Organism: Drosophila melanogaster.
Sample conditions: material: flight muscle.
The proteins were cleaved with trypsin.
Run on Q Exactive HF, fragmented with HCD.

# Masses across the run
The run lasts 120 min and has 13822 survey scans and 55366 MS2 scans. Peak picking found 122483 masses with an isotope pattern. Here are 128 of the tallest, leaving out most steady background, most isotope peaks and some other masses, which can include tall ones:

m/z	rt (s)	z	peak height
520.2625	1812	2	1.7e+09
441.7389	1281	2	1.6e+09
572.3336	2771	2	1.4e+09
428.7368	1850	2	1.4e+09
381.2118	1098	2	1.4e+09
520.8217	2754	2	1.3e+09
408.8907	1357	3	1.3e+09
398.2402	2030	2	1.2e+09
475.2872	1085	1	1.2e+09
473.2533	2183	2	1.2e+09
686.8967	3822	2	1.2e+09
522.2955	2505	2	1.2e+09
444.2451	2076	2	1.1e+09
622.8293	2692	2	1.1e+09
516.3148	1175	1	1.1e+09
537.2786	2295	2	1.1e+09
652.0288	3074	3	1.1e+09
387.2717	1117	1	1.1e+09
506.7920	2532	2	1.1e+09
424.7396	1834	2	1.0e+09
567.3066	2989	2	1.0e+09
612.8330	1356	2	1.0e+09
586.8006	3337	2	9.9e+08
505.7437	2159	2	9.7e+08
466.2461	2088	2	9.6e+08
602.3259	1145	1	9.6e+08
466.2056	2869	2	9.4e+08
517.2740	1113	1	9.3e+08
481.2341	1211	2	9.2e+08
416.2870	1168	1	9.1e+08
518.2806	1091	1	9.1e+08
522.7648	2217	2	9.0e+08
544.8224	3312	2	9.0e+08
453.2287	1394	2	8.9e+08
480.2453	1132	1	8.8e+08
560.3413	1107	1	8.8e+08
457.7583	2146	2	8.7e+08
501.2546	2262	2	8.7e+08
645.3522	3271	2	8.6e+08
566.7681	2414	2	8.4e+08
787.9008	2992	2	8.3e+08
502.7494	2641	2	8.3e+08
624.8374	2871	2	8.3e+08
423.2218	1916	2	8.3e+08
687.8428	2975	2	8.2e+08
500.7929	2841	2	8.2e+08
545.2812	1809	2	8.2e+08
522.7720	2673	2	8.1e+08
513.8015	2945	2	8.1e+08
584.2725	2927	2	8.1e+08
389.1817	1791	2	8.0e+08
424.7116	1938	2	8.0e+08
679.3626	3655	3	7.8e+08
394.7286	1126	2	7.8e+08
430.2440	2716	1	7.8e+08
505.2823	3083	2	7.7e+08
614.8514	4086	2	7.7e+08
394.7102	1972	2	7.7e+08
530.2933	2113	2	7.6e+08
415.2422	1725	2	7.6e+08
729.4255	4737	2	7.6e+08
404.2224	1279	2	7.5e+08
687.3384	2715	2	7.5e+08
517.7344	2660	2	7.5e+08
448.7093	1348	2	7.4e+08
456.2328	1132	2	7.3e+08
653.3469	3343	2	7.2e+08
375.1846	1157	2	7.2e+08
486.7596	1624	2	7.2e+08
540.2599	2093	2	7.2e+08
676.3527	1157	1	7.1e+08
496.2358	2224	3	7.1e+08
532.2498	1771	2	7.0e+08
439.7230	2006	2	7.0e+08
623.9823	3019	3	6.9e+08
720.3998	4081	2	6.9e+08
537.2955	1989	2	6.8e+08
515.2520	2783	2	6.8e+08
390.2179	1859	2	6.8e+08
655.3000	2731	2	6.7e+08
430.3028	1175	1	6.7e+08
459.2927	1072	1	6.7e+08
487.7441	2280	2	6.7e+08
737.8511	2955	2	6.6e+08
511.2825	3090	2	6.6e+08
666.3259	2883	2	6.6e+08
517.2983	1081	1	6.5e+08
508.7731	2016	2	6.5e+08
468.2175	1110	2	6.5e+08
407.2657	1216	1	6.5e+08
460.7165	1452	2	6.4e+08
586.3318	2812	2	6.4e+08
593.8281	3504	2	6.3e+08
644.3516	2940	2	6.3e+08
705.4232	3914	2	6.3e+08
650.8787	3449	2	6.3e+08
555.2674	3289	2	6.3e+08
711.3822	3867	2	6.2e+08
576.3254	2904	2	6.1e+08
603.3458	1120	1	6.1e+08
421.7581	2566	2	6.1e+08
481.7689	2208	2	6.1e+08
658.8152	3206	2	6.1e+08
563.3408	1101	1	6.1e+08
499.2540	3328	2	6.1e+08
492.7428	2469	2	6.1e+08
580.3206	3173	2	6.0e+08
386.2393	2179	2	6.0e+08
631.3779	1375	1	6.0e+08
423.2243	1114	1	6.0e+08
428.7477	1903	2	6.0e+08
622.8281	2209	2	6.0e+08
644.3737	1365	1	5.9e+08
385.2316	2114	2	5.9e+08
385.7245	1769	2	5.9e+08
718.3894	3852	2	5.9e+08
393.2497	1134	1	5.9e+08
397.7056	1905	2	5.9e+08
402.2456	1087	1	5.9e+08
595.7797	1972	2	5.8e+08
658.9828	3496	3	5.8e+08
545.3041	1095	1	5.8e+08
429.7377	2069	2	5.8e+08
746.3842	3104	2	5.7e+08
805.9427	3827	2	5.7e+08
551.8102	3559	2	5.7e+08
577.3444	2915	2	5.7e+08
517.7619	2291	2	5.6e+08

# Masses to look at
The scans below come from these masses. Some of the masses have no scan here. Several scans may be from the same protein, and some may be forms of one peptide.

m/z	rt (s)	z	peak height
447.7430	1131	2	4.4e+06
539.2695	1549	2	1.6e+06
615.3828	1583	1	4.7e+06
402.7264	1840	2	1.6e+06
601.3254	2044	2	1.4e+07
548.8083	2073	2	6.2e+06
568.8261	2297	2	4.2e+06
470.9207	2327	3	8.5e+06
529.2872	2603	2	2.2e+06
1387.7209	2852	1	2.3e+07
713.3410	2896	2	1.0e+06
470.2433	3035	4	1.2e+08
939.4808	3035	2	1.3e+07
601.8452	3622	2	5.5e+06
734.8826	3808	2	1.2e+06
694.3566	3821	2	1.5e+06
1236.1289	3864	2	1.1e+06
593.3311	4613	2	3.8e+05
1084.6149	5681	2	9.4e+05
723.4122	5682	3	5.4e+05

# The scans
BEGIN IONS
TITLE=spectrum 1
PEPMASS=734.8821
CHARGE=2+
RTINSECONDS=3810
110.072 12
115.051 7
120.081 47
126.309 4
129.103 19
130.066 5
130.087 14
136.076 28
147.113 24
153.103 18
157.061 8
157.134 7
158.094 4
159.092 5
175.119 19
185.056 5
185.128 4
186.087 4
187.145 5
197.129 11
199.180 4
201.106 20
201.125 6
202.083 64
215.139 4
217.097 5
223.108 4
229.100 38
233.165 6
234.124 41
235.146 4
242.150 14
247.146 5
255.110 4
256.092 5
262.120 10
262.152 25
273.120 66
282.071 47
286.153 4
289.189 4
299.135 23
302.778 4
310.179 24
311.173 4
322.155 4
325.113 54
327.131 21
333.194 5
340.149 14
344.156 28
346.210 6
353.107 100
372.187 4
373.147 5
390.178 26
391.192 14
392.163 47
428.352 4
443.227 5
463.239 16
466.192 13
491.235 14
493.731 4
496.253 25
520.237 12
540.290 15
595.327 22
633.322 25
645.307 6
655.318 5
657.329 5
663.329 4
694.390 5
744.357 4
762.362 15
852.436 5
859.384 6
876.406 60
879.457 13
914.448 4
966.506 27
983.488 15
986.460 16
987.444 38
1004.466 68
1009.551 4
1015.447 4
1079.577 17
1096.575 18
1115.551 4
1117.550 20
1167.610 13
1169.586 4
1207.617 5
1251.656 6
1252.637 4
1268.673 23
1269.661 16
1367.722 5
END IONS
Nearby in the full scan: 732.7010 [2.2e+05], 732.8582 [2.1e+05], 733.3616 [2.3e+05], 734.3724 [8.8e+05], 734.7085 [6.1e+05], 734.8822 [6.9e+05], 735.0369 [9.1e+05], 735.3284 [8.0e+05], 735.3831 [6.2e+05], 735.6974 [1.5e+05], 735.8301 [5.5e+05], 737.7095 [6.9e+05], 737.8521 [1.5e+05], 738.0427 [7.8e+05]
Fragment annotation: 147.113 y1, 310.179 y2, 496.253 y3, 595.327 y4, 694.390 y5, 879.457 y7, 966.506 y8, 1079.577 y9, 540.290 y9++, 262.120 b2, 390.178 b3, 129.103 y1-H2O, 130.087 y1-NH3, 373.147 b3-NH3, 234.124 a2, 255.110 SNA-H2O internal, 273.120 SNA internal, 372.187 SNAV internal, 443.227 QLSN internal, 120.081 imm F, 136.076 imm Y, 159.092 imm W
Assignment: NFQLSNAVVWYK (confident, 99%)
Source protein: FI23916p1 (13506, Q9W259)

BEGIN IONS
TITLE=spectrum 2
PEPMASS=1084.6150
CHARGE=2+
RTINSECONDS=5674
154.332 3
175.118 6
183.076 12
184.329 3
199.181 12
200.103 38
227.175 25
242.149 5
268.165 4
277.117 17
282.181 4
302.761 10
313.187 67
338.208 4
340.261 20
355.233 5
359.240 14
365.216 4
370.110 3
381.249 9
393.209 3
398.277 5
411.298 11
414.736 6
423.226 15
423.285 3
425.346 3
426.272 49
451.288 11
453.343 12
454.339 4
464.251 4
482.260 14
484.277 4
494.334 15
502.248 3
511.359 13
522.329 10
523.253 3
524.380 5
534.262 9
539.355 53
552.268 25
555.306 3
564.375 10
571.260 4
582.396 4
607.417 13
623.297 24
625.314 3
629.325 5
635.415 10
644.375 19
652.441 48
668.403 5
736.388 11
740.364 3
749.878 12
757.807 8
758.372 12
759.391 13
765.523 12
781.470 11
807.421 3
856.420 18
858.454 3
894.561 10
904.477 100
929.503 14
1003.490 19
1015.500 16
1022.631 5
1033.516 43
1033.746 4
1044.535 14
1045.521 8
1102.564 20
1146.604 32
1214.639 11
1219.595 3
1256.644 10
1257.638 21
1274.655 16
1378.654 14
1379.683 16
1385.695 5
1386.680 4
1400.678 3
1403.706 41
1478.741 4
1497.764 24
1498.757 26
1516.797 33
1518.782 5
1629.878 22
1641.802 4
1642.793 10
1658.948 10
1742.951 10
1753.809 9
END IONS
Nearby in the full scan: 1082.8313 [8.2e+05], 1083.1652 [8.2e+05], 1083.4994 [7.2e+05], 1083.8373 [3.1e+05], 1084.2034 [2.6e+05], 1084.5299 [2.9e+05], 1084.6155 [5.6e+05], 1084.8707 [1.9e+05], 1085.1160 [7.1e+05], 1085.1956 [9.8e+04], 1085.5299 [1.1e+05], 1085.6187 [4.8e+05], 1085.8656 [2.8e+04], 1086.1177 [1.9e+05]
Fragment annotation: 423.226 y3, 552.268 y4, 623.297 y5, 736.388 y6, 807.421 y7, 904.477 y8, 1033.516 y9, 1146.604 y10, 1274.655 y11, 1403.706 y12, 1516.797 y13, 1629.878 y14, 1742.951 y15, 200.103 b2, 313.187 b3, 426.272 b4, 539.355 b5, 652.441 b6, 765.523 b7, 894.561 b8, 1022.631 b9, 534.262 y4-H2O, 1015.500 y9-H2O, 1256.644 y11-H2O, 1257.638 y11-NH3, 629.325 y11-NH3++, 1385.695 y12-H2O, 1386.680 y12-NH3, 1498.757 y13-H2O, 183.076 b2-NH3, 522.329 b5-NH3, 635.415 b6-NH3, 398.277 a4, 511.359 a5, 199.181 IL-CO internal, 227.175 IL internal, 242.149 QI internal, 277.117 EF internal, 282.181 PAL internal, 340.261 ILL internal, 355.233 QIL internal, 453.343 ILLL internal, 482.260 PALAE internal, 484.277 LLEQ internal
Assignment: AQILLLLEQIEPALAEFEK (confident, 99%)
Source protein: RE66761p (Tom70, Q8MT29)

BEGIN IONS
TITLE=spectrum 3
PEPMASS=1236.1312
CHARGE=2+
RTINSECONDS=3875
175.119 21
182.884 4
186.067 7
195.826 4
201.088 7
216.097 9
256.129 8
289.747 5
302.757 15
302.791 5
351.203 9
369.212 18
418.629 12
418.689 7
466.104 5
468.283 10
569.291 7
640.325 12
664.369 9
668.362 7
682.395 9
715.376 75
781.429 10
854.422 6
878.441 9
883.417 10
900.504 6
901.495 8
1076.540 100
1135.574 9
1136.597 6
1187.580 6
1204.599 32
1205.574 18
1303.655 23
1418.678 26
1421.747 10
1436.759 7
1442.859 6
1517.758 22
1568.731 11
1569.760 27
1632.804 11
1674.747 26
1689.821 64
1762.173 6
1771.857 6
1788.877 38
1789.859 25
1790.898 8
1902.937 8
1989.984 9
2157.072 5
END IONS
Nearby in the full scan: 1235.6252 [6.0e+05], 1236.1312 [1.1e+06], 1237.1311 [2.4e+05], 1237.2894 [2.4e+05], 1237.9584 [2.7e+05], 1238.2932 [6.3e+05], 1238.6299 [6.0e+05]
Fragment annotation: 175.119 y1, 715.376 y6, 878.441 y7, 1076.540 y9, 1205.574 y10, 1789.859 y16, 1902.937 y17, 1989.984 y18, 201.088 b2, 569.291 b6, 1187.580 y10-H2O, 1771.857 y16-H2O, 664.369 b7-H2O, 256.129 PAS internal, 369.212 LPAS internal, 468.283 PASLV internal
Assignment: AELPASLVGDVDVEPTYPQTVDR (probable, 90%)
Source protein: Large ribosomal subunit protein mL64 (CRIF, Q9VP13)

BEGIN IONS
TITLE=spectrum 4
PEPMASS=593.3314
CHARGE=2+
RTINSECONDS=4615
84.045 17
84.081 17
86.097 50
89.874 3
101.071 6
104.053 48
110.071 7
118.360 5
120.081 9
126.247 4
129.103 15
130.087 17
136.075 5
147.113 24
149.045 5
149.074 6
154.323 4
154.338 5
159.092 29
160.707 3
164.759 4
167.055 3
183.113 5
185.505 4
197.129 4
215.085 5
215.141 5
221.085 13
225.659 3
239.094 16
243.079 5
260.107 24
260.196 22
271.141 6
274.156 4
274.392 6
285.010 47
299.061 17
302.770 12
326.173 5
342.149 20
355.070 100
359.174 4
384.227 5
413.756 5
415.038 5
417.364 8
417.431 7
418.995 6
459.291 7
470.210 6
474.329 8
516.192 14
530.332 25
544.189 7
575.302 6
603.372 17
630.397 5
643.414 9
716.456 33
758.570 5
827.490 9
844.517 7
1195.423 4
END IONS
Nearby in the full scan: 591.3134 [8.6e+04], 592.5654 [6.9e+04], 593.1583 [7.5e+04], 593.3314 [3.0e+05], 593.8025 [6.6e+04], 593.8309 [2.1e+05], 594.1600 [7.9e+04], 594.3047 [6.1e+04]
Fragment annotation: 147.113 y1, 260.196 y2, 474.329 y4, 603.372 y5, 716.456 y6, 844.517 y7, 342.149 b3, 470.210 b4, 129.103 y1-H2O, 130.087 y1-NH3, 827.490 y7-NH3, 413.756 y7-H2O++, 84.045 a1, 183.113 a2, 359.174 VMQ internal, 84.081 imm K-NH3, 86.097 imm L/I, 101.071 imm Q, 104.053 imm M
Assignment: (-17.03)-QVMQLETLLK (confident, 99%)
Source protein: Large ribosomal subunit protein mL64 (CRIF, Q9VP13)

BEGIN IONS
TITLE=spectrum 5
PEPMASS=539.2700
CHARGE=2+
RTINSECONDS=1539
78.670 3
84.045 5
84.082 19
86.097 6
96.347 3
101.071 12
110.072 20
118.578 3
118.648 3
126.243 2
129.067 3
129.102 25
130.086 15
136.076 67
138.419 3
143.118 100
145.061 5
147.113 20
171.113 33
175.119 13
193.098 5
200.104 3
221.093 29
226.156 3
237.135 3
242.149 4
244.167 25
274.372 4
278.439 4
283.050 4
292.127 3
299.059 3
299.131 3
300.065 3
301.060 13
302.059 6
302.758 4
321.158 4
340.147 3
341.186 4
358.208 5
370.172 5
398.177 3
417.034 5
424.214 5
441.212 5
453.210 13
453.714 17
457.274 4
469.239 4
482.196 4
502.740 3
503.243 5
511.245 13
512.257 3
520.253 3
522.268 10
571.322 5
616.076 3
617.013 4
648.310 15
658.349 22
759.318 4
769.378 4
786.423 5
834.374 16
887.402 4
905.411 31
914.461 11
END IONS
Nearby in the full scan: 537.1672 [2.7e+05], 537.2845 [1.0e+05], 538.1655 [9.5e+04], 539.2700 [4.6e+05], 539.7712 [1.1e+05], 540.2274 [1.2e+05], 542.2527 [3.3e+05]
Fragment annotation: 147.113 y1, 244.167 y2, 358.208 y3, 457.274 y4, 571.322 y5, 658.349 y6, 786.423 y7, 914.461 y9, 221.093 b2, 292.127 b3, 834.374 b8, 129.102 y1-H2O, 130.086 y1-NH3, 226.156 y2-H2O, 341.186 y3-NH3, 769.378 y7-NH3, 193.098 a2, 84.045 imm Q-NH3, 84.082 imm K-NH3, 101.071 imm Q, 136.076 imm Y
Assignment: YGAQSNVNPK (confident, 99%)
Source protein: Large ribosomal subunit protein mL64 (CRIF, Q9VP13)

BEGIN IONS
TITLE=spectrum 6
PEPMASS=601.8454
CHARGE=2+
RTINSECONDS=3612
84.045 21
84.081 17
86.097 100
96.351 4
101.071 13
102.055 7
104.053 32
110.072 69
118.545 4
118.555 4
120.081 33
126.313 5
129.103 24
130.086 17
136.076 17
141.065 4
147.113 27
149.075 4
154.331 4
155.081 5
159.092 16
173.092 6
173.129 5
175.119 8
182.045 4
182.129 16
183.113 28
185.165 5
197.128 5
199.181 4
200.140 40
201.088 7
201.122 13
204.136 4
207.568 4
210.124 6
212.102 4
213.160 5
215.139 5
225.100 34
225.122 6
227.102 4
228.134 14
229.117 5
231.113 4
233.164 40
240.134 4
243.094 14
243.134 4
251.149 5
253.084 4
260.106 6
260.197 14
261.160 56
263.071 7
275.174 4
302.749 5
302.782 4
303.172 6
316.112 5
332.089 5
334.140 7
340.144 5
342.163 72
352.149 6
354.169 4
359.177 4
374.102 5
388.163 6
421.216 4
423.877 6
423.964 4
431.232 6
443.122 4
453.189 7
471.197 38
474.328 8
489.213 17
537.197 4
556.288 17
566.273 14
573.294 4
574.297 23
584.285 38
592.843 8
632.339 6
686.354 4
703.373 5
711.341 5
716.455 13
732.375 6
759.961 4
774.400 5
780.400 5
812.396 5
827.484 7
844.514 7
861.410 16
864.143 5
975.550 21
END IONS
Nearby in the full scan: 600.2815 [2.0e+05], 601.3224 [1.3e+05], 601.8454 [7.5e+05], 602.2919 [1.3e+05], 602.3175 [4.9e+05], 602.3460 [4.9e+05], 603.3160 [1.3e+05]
Relative to scan 4, the neutral mass is about 17.03 Da heavier. The peaks in common include that scan's y1, y2, y4, y6 and y7. Moved by the same mass: scan 4's b3 to 359.177.
Fragment annotation: 147.113 y1, 260.197 y2, 474.328 y4, 716.455 y6, 844.514 y7, 975.550 y8, 228.134 b2, 359.177 b3, 129.103 y1-H2O, 130.086 y1-NH3, 827.484 y7-NH3, 210.124 b2-H2O, 812.396 b7-H2O, 101.071 a1, 200.140 a2, 592.843 precursor-H2O++, 84.045 imm E-H2O, 84.081 imm K-NH3, 86.097 imm L/I, 102.055 imm E, 104.053 imm M
Assignment: QVMQLETLLK (confident, 99%)
Source protein: Large ribosomal subunit protein mL64 (CRIF, Q9VP13)

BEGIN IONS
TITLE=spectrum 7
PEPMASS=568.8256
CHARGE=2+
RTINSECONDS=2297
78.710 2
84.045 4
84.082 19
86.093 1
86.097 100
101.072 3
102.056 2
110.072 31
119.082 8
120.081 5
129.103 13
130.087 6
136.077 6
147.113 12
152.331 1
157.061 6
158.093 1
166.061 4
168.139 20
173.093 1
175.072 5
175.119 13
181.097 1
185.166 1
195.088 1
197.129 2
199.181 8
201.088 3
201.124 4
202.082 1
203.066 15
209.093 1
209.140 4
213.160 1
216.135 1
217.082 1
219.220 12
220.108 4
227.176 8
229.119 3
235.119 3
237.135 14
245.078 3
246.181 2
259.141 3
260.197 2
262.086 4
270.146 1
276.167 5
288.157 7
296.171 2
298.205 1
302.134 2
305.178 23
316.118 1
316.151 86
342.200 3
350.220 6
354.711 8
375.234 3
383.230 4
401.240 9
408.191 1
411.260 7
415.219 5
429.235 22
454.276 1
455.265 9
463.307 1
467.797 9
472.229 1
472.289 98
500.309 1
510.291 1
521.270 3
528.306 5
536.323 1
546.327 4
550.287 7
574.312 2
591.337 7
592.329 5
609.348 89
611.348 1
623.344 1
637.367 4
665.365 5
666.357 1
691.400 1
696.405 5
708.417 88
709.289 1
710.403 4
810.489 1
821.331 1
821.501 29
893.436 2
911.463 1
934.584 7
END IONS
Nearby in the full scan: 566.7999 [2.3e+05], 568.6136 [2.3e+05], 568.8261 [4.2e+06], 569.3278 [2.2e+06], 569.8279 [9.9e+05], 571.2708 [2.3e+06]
Fragment annotation: 175.119 y1, 276.167 y2, 375.234 y3, 472.289 y4, 609.348 y5, 305.178 y5++, 708.417 y6, 354.711 y6++, 821.501 y7, 934.584 y8, 467.797 y8++, 203.066 b2, 316.151 b3, 429.235 b4, 528.306 b5, 665.365 b6, 158.093 y1-NH3, 259.141 y2-NH3, 454.276 y4-H2O, 455.265 y4-NH3, 591.337 y5-H2O, 296.171 y5-H2O++, 510.291 b5-H2O, 175.072 a2, 288.157 a3, 401.240 a4, 500.309 a5, 637.367 a6, 185.166 IV-CO internal, 197.129 PV internal, 199.181 LI-CO internal, 201.124 VT internal, 209.140 VH-CO internal, 213.160 IV internal, 227.176 LI internal, 229.119 DL internal, 235.119 HP internal, 237.135 VH internal, 342.200 DLI internal, 350.220 IVH internal, 463.307 LIVH internal, 86.097 imm L/I, 110.072 imm H
Assignment: SDLIVHPVTR (confident, 99%)
Source protein: Fasciclin-2 (Fas2, P34082)

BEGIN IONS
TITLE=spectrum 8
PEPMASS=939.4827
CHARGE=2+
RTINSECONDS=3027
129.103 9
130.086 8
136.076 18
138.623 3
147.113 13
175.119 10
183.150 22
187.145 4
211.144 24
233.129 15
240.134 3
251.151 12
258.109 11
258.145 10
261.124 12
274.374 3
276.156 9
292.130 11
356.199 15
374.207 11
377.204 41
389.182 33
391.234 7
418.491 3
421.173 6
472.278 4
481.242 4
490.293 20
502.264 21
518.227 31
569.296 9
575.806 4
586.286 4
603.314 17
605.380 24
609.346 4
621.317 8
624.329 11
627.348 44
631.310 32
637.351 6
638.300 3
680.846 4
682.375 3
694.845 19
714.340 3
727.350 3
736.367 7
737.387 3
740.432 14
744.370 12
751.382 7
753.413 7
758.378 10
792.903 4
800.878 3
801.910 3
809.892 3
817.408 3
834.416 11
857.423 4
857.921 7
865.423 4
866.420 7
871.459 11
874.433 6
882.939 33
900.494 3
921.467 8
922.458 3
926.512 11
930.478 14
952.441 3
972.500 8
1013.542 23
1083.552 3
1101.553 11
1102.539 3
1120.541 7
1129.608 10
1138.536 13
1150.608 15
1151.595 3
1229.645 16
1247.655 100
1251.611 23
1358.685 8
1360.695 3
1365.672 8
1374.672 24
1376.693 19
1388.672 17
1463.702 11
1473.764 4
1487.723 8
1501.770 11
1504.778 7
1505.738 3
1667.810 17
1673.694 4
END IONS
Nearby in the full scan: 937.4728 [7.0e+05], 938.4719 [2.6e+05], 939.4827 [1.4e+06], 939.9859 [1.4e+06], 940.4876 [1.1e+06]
Fragment annotation: 147.113 y1, 276.156 y2, 377.204 y3, 490.293 y4, 627.348 y5, 740.432 y6, 926.512 y7, 1013.542 y8, 1150.608 y9, 575.806 y9++, 1247.655 y10, 624.329 y10++, 1376.693 y11, 1504.778 y12, 1667.810 y13, 834.416 y13++, 882.939 y14++, 211.144 b2, 374.207 b3, 502.264 b4, 631.310 b5, 865.423 b7, 952.441 b8, 1138.536 b9, 1251.611 b10, 1388.672 b11, 694.845 b11++, 1501.770 b12, 751.382 b12++, 801.910 b13++, 866.420 b14++, 129.103 y1-H2O, 130.086 y1-NH3, 258.145 y2-H2O, 472.278 y4-H2O, 609.346 y5-H2O, 1229.645 y10-H2O, 1358.685 y11-H2O, 1487.723 y12-NH3, 744.370 y12-NH3++, 874.433 y14-NH3++, 356.199 b3-H2O, 792.903 b13-H2O++, 857.423 b14-H2O++, 857.921 b14-NH3++, 183.150 a2, 603.314 a5, 1473.764 a12, 930.478 precursor-H2O++, 233.129 PY-CO internal, 251.151 IH internal, 258.109 QE internal, 261.124 PY internal, 292.130 YQ internal, 389.182 PYQ internal, 421.173 YQE internal, 481.242 HLTE internal, 518.227 PYQE internal, 621.317 PHSWI internal, 758.378 PHSWIH internal, 136.076 imm Y
Assignment: LPYQEPHSWIHLTEK (confident, 99%)
Source protein: Large ribosomal subunit protein mL64 (CRIF, Q9VP13)

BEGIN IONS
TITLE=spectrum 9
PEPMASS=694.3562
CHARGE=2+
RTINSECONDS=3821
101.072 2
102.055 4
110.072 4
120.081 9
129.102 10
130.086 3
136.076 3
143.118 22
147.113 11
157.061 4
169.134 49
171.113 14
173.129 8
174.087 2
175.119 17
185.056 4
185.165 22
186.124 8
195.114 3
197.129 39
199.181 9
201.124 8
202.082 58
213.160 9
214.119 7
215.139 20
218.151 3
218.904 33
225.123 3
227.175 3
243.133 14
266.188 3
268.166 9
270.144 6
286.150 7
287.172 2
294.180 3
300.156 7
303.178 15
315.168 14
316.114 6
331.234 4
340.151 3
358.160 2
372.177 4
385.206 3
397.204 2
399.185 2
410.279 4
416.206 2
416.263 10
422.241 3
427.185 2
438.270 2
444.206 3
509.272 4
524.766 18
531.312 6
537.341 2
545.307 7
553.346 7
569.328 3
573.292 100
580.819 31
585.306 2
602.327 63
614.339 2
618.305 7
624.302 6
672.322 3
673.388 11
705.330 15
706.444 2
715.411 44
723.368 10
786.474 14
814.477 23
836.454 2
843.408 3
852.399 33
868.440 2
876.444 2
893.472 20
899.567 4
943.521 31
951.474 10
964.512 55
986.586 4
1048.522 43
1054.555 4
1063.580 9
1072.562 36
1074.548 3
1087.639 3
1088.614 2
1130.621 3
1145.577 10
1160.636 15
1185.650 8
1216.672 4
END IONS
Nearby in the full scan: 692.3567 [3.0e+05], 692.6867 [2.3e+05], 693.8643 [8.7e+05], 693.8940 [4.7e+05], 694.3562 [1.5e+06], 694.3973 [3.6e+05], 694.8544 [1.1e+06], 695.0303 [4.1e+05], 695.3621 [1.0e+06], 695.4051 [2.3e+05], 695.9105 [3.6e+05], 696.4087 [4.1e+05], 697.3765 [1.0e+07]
Fragment annotation: 175.119 y1, 303.178 y2, 618.305 y4, 705.330 y5, 852.399 y6, 951.474 y7, 1048.522 y8, 524.766 y8++, 1145.577 y9, 573.292 y9++, 243.133 b2, 286.150 y2-NH3, 225.123 b2-H2O, 102.055 a1, 215.139 a2, 294.180 PPV internal, 101.072 imm Q, 120.081 imm F
Assignment: ELPPVFSWEQR (confident, 99%)
Source protein: Fasciclin-2 (Fas2, P34082)
Another precursor seems to contribute: AVETSLLAAAELAK (2+), giving 147.113 y1, 171.113 b2, 218.151 y2, 300.156 b3, 331.234 y3, 531.312 y5, 673.388 y7, 786.474 y8, 986.586 y10, 1087.639 y11, 1216.672 y12

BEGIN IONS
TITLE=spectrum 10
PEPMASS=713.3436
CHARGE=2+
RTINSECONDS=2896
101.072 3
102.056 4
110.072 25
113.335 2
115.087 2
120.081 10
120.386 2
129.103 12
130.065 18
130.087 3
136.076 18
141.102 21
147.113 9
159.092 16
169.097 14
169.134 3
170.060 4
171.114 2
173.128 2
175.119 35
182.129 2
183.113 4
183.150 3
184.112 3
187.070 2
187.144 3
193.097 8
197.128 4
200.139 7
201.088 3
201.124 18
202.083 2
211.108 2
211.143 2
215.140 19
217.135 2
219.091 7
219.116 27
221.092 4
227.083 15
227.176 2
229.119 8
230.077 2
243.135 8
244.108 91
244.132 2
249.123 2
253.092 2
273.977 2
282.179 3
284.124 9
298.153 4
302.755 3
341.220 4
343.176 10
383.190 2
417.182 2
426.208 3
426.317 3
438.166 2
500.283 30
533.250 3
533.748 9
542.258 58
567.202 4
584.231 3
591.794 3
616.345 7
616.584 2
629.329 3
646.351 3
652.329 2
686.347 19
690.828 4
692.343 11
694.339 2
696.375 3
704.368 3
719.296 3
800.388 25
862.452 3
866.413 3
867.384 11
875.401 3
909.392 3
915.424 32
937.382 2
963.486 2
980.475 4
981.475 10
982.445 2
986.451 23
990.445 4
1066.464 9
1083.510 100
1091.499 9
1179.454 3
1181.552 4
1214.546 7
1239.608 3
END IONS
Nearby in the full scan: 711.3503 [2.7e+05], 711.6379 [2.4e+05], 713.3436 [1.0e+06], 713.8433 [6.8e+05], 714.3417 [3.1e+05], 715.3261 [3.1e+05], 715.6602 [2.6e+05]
Fragment annotation: 175.119 y1, 500.283 y4, 629.329 y5, 686.347 y6, 800.388 y7, 915.424 y8, 986.451 y9, 1083.510 y10, 542.258 y10++, 591.794 y11++, 1239.608 y12, 244.108 b2, 343.176 b3, 1066.464 y10-NH3, 533.250 y10-H2O++, 533.748 y10-NH3++, 141.102 PA-CO internal, 169.097 PA internal, 169.134 VP-CO internal, 183.150 PI-CO internal, 187.070 AD internal, 197.128 VP internal, 201.124 ID-CO internal, 202.083 DN-CO internal, 211.143 PI internal, 229.119 ID internal, 230.077 DN internal, 284.124 PAD internal, 584.231 PADNGE internal, 102.056 imm E, 159.092 imm W
Assignment: WGVPADNGEPIDR (confident, 99%)
Source protein: Fasciclin-2 (Fas2, P34082)

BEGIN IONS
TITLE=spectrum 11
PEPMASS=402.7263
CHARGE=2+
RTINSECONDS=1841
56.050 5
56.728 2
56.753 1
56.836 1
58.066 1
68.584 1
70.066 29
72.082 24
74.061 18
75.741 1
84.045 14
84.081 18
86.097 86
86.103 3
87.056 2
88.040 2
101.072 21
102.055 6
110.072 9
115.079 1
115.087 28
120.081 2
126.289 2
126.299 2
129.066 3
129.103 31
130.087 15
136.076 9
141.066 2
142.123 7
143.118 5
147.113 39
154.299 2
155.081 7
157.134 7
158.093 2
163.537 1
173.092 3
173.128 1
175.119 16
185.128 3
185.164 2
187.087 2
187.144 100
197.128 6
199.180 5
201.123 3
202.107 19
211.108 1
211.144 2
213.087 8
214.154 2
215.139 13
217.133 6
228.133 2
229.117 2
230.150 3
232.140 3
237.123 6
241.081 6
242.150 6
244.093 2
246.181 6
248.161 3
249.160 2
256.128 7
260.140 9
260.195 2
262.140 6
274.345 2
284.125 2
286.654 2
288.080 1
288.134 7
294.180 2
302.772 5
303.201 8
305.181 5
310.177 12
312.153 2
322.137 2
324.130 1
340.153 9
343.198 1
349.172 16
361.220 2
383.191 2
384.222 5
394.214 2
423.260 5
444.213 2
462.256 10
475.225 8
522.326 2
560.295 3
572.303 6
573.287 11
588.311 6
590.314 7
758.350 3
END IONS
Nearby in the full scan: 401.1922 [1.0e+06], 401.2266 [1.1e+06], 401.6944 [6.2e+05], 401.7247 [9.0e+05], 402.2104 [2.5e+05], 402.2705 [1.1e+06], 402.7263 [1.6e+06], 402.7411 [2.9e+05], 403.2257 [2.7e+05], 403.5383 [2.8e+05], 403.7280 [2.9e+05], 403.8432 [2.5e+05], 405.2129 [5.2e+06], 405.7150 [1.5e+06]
Fragment annotation: 147.113 y1, 262.140 y2, 349.172 y3, 462.256 y4, 590.314 y5, 215.139 b2, 343.198 b3, 129.103 y1-H2O, 130.087 y1-NH3, 572.303 y5-H2O, 573.287 y5-NH3, 286.654 y5-H2O++, 197.128 b2-H2O, 74.061 a1, 187.144 a2, 394.214 precursor-NH3++, 173.128 LS-CO internal, 201.123 LS internal, 214.154 LQ-CO internal, 242.150 LQ internal, 84.045 imm Q-NH3, 84.081 imm K-NH3, 86.097 imm L/I, 88.040 imm D, 101.072 imm Q
Assignment: TLQLSDK (confident, 99%)
Source protein: FI23916p1 (13506, Q9W259)

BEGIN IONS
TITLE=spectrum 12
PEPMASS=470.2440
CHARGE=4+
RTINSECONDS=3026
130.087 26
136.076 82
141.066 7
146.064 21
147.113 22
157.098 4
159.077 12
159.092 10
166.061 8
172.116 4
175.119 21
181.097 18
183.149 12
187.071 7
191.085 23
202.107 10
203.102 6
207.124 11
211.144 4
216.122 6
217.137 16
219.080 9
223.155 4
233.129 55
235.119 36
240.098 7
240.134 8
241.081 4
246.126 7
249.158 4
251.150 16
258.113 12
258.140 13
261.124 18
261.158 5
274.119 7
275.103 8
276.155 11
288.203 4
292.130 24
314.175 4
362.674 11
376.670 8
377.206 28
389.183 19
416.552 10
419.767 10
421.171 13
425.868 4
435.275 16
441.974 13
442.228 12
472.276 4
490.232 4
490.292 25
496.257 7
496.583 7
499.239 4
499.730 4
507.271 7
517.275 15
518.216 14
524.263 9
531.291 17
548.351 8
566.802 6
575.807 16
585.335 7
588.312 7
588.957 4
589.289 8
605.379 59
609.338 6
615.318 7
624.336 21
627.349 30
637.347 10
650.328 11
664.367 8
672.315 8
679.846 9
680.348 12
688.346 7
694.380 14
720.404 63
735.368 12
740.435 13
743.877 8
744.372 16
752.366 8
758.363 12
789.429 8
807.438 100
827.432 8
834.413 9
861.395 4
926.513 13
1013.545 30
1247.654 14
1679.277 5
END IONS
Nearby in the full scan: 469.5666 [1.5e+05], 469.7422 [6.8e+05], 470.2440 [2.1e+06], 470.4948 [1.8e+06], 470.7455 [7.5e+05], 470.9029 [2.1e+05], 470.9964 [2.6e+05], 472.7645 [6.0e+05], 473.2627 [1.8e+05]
Same neutral mass as scan 8, in a different charge state and at about the same time. Recurring here: scan 8's y5, y6, y7, y8, y9++, y10, y10++ and y13++.
Fragment annotation: 147.113 y1, 276.155 y2, 377.206 y3, 490.292 y4, 627.349 y5, 314.175 y5++, 740.435 y6, 926.513 y7, 1013.545 y8, 507.271 y8++, 575.807 y9++, 1247.654 y10, 624.336 y10++, 416.552 y10+++, 834.413 y13++, 588.957 y14+++, 441.974 y14++++, 211.144 b2, 130.087 y1-NH3, 258.140 y2-H2O, 472.276 y4-H2O, 609.338 y5-H2O, 566.802 y9-H2O++, 615.318 y10-H2O++, 679.846 y11-H2O++, 680.348 y11-NH3++, 743.877 y12-H2O++, 744.372 y12-NH3++, 183.149 a2, 389.183 PYQ internal, 421.171 YQE internal, 524.263 HSWI internal, 136.076 imm Y, 159.092 imm W, 442.228 y14++++ isotope
Assignment: LPYQEPHSWIHLTEK (confident, 99%)
Source protein: Large ribosomal subunit protein mL64 (CRIF, Q9VP13)
Another precursor seems to contribute: MSDGLFLR (2+), giving 175.119 y1, 219.080 b2, 288.203 y2, 435.275 y3, 605.379 y5, 720.404 y6, 807.438 y7

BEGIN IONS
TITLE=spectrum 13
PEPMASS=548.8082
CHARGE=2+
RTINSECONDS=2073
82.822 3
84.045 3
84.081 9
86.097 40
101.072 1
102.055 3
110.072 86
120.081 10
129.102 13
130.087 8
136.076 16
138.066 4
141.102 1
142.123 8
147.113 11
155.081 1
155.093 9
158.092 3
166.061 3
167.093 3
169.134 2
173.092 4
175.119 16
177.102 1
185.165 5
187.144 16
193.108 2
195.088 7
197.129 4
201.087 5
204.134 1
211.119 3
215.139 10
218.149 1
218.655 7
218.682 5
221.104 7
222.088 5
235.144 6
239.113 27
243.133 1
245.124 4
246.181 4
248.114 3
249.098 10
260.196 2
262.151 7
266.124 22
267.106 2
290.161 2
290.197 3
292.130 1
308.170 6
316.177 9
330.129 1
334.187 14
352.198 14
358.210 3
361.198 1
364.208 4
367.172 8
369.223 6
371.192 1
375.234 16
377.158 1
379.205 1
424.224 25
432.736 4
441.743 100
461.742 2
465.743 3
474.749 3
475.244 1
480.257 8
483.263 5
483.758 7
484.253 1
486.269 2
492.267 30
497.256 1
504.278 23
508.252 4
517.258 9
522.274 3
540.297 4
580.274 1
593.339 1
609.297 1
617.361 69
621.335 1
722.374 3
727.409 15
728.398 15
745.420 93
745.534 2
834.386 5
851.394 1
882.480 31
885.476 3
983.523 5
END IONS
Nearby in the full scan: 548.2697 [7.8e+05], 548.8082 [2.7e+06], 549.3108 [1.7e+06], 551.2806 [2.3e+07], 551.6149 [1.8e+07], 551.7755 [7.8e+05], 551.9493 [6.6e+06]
Fragment annotation: 175.119 y1, 262.151 y2, 375.234 y3, 504.278 y4, 617.361 y5, 745.420 y6, 882.480 y7, 441.743 y7++, 983.523 y8, 492.267 y8++, 215.139 b2, 352.198 b3, 480.257 b4, 593.339 b5, 158.092 y1-NH3, 245.124 y2-NH3, 358.210 y3-NH3, 486.269 y4-H2O, 727.409 y6-H2O, 728.398 y6-NH3, 364.208 y6-H2O++, 432.736 y7-H2O++, 483.263 y8-H2O++, 483.758 y8-NH3++, 197.129 b2-H2O, 334.187 b3-H2O, 187.144 a2, 540.297 precursor-NH3++, 211.119 TH-CO internal, 221.104 TH-H2O internal, 239.113 TH internal, 243.133 LE internal, 266.124 HQ internal, 367.172 THQ internal, 371.192 QLE internal, 508.252 HQLE internal, 84.045 imm E-H2O, 86.097 imm L/I, 101.072 imm Q, 102.055 imm E, 110.072 imm H
Assignment: ITHQLELSR (confident, 99%)
Source protein: FI23916p1 (13506, Q9W259)

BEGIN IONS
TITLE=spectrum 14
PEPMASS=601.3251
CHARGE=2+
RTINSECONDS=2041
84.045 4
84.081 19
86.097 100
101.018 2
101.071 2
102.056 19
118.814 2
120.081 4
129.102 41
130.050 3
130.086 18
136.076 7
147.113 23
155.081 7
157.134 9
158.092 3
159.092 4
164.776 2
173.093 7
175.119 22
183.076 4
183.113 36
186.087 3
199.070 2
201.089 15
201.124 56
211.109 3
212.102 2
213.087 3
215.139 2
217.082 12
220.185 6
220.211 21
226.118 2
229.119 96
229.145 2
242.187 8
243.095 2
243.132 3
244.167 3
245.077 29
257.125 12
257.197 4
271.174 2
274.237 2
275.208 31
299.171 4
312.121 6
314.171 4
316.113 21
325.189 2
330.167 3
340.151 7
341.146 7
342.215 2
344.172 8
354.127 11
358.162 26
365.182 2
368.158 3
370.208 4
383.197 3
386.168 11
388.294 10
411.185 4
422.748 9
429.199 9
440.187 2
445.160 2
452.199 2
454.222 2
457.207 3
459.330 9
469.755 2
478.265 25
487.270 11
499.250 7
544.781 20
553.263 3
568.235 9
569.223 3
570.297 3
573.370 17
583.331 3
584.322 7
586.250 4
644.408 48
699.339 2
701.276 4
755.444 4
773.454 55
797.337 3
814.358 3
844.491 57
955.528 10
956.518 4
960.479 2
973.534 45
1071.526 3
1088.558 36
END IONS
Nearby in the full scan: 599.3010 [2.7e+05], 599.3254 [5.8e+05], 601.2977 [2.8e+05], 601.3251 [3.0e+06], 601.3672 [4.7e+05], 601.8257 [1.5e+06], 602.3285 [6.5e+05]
Fragment annotation: -
Assignment: none found

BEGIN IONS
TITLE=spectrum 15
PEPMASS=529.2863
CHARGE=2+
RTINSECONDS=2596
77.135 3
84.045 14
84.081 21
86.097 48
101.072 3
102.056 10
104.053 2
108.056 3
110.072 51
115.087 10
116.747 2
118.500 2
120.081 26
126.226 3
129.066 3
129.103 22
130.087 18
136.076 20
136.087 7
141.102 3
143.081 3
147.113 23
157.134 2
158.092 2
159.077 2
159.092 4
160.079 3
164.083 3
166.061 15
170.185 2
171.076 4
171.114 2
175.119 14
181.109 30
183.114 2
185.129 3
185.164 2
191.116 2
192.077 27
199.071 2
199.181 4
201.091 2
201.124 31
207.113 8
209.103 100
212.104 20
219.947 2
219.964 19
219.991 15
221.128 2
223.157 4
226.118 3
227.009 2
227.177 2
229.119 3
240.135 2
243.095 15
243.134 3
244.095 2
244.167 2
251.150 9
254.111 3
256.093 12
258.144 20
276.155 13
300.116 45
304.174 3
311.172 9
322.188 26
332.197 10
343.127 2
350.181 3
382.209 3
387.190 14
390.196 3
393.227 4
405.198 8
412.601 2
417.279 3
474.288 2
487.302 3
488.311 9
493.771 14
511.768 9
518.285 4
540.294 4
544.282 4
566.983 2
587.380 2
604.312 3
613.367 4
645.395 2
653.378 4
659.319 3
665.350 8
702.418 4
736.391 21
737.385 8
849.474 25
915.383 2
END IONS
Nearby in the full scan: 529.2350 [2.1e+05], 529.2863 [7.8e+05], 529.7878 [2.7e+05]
Fragment annotation: 147.113 y1, 276.155 y2, 405.198 y3, 518.285 y4, 665.350 y5, 736.391 y6, 849.474 y7, 493.771 y8++, 209.103 b2, 322.188 b3, 393.227 b4, 540.294 b5, 653.378 b6, 129.103 y1-H2O, 130.087 y1-NH3, 258.144 y2-H2O, 387.190 y3-H2O, 304.174 b3-H2O, 181.109 a2, 157.134 LA-CO internal, 185.129 LA internal, 223.157 HL-CO internal, 243.134 LE internal, 251.150 HL internal, 332.197 LAF internal, 84.045 imm E-H2O, 84.081 imm K-NH3, 86.097 imm L/I, 102.056 imm E, 110.072 imm H, 120.081 imm F
Assignment: AHLAFLEEK (confident, 99%)
Source protein: RE66761p (Tom70, Q8MT29)

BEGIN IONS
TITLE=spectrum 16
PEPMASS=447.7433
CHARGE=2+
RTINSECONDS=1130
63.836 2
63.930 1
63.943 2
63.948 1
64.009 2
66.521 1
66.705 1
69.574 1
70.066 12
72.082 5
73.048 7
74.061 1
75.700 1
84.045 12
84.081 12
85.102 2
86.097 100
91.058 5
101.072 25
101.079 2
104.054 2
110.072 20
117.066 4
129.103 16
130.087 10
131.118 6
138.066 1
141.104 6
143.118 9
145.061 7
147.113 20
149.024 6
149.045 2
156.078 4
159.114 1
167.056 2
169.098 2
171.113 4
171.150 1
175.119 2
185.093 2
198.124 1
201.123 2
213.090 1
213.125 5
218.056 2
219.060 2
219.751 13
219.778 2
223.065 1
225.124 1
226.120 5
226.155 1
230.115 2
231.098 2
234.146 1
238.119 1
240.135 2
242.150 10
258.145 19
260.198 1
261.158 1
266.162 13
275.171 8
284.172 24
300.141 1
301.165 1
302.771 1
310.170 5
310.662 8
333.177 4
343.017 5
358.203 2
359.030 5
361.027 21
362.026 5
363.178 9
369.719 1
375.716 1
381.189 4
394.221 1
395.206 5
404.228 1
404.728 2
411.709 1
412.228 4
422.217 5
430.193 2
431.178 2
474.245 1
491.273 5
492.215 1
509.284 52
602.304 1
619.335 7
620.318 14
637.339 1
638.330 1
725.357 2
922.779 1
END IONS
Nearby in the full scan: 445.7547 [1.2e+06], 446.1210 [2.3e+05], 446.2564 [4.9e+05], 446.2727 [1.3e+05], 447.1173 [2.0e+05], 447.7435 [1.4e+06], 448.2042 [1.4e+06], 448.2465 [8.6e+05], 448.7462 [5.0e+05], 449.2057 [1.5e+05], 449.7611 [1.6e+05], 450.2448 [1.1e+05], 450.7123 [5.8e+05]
Fragment annotation: 147.113 y1, 284.172 y2, 412.228 y3, 509.284 y4, 637.339 y5, 375.716 y6++, 404.228 y7++, 145.061 b2, 258.145 b3, 129.103 y1-H2O, 130.087 y1-NH3, 266.162 y2-H2O, 394.221 y3-H2O, 395.206 y3-NH3, 491.273 y4-H2O, 620.318 y5-NH3, 310.662 y5-NH3++, 240.135 b3-H2O, 117.066 a2, 143.118 GL-CO internal, 171.113 GL internal, 198.124 QP-CO internal, 226.120 QP internal, 242.150 LQ internal, 363.178 PQH internal, 70.066 imm P, 84.045 imm Q-NH3, 84.081 imm K-NH3, 86.097 imm L/I, 101.072 imm Q, 110.072 imm H
Assignment: SGLQPQHK (confident, 99%)
Source protein: Large ribosomal subunit protein mL64 (CRIF, Q9VP13)

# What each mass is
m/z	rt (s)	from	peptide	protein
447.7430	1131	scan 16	SGLQPQHK	CRIF
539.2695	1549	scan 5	YGAQSNVNPK	CRIF
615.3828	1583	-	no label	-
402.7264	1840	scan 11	TLQLSDK	FI23916p1 (Q9W259)
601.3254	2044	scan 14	no label	-
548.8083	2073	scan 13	ITHQLELSR	FI23916p1 (Q9W259)
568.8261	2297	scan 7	SDLIVHPVTR	Fas2
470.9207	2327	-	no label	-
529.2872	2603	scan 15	AHLAFLEEK	Tom70
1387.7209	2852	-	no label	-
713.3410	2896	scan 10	WGVPADNGEPIDR	Fas2
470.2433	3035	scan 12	LPYQEPHSWIHLTEK	CRIF
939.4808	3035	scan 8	LPYQEPHSWIHLTEK	CRIF
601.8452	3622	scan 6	QVMQLETLLK	CRIF
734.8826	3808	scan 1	NFQLSNAVVWYK	FI23916p1 (Q9W259)
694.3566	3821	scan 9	ELPPVFSWEQR	Fas2
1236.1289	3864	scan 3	AELPASLVGDVDVEPTYPQTVDR	CRIF
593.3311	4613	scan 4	(-17.03)-QVMQLETLLK	CRIF
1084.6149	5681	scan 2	AQILLLLEQIEPALAEFEK	Tom70
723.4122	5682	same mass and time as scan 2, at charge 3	AQILLLLEQIEPALAEFEK	Tom70

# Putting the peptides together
- Scans 1, 11 and 13: 3 peptides of FI23916p1 (13506, Q9W259). These scans cover residues 95-106, 297-303 and 415-423 of its 503 residues.
- Scans 2 and 15: 2 peptides of RE66761p (Tom70, Q8MT29). These scans cover residues 265-273 and 375-393 of its 589 residues.
- Scans 3, 4, 5, 6, 8, 12 and 16: 5 peptides of Large ribosomal subunit protein mL64 (CRIF, Q9VP13). These scans cover residues 27-57, 64-78, 87-96 and 109-118 of its 232 residues.
- Scans 7, 9 and 10: 3 peptides of Fasciclin-2 (Fas2, P34082). These scans cover residues 435-445, 487-496 and 656-668 of its 873 residues.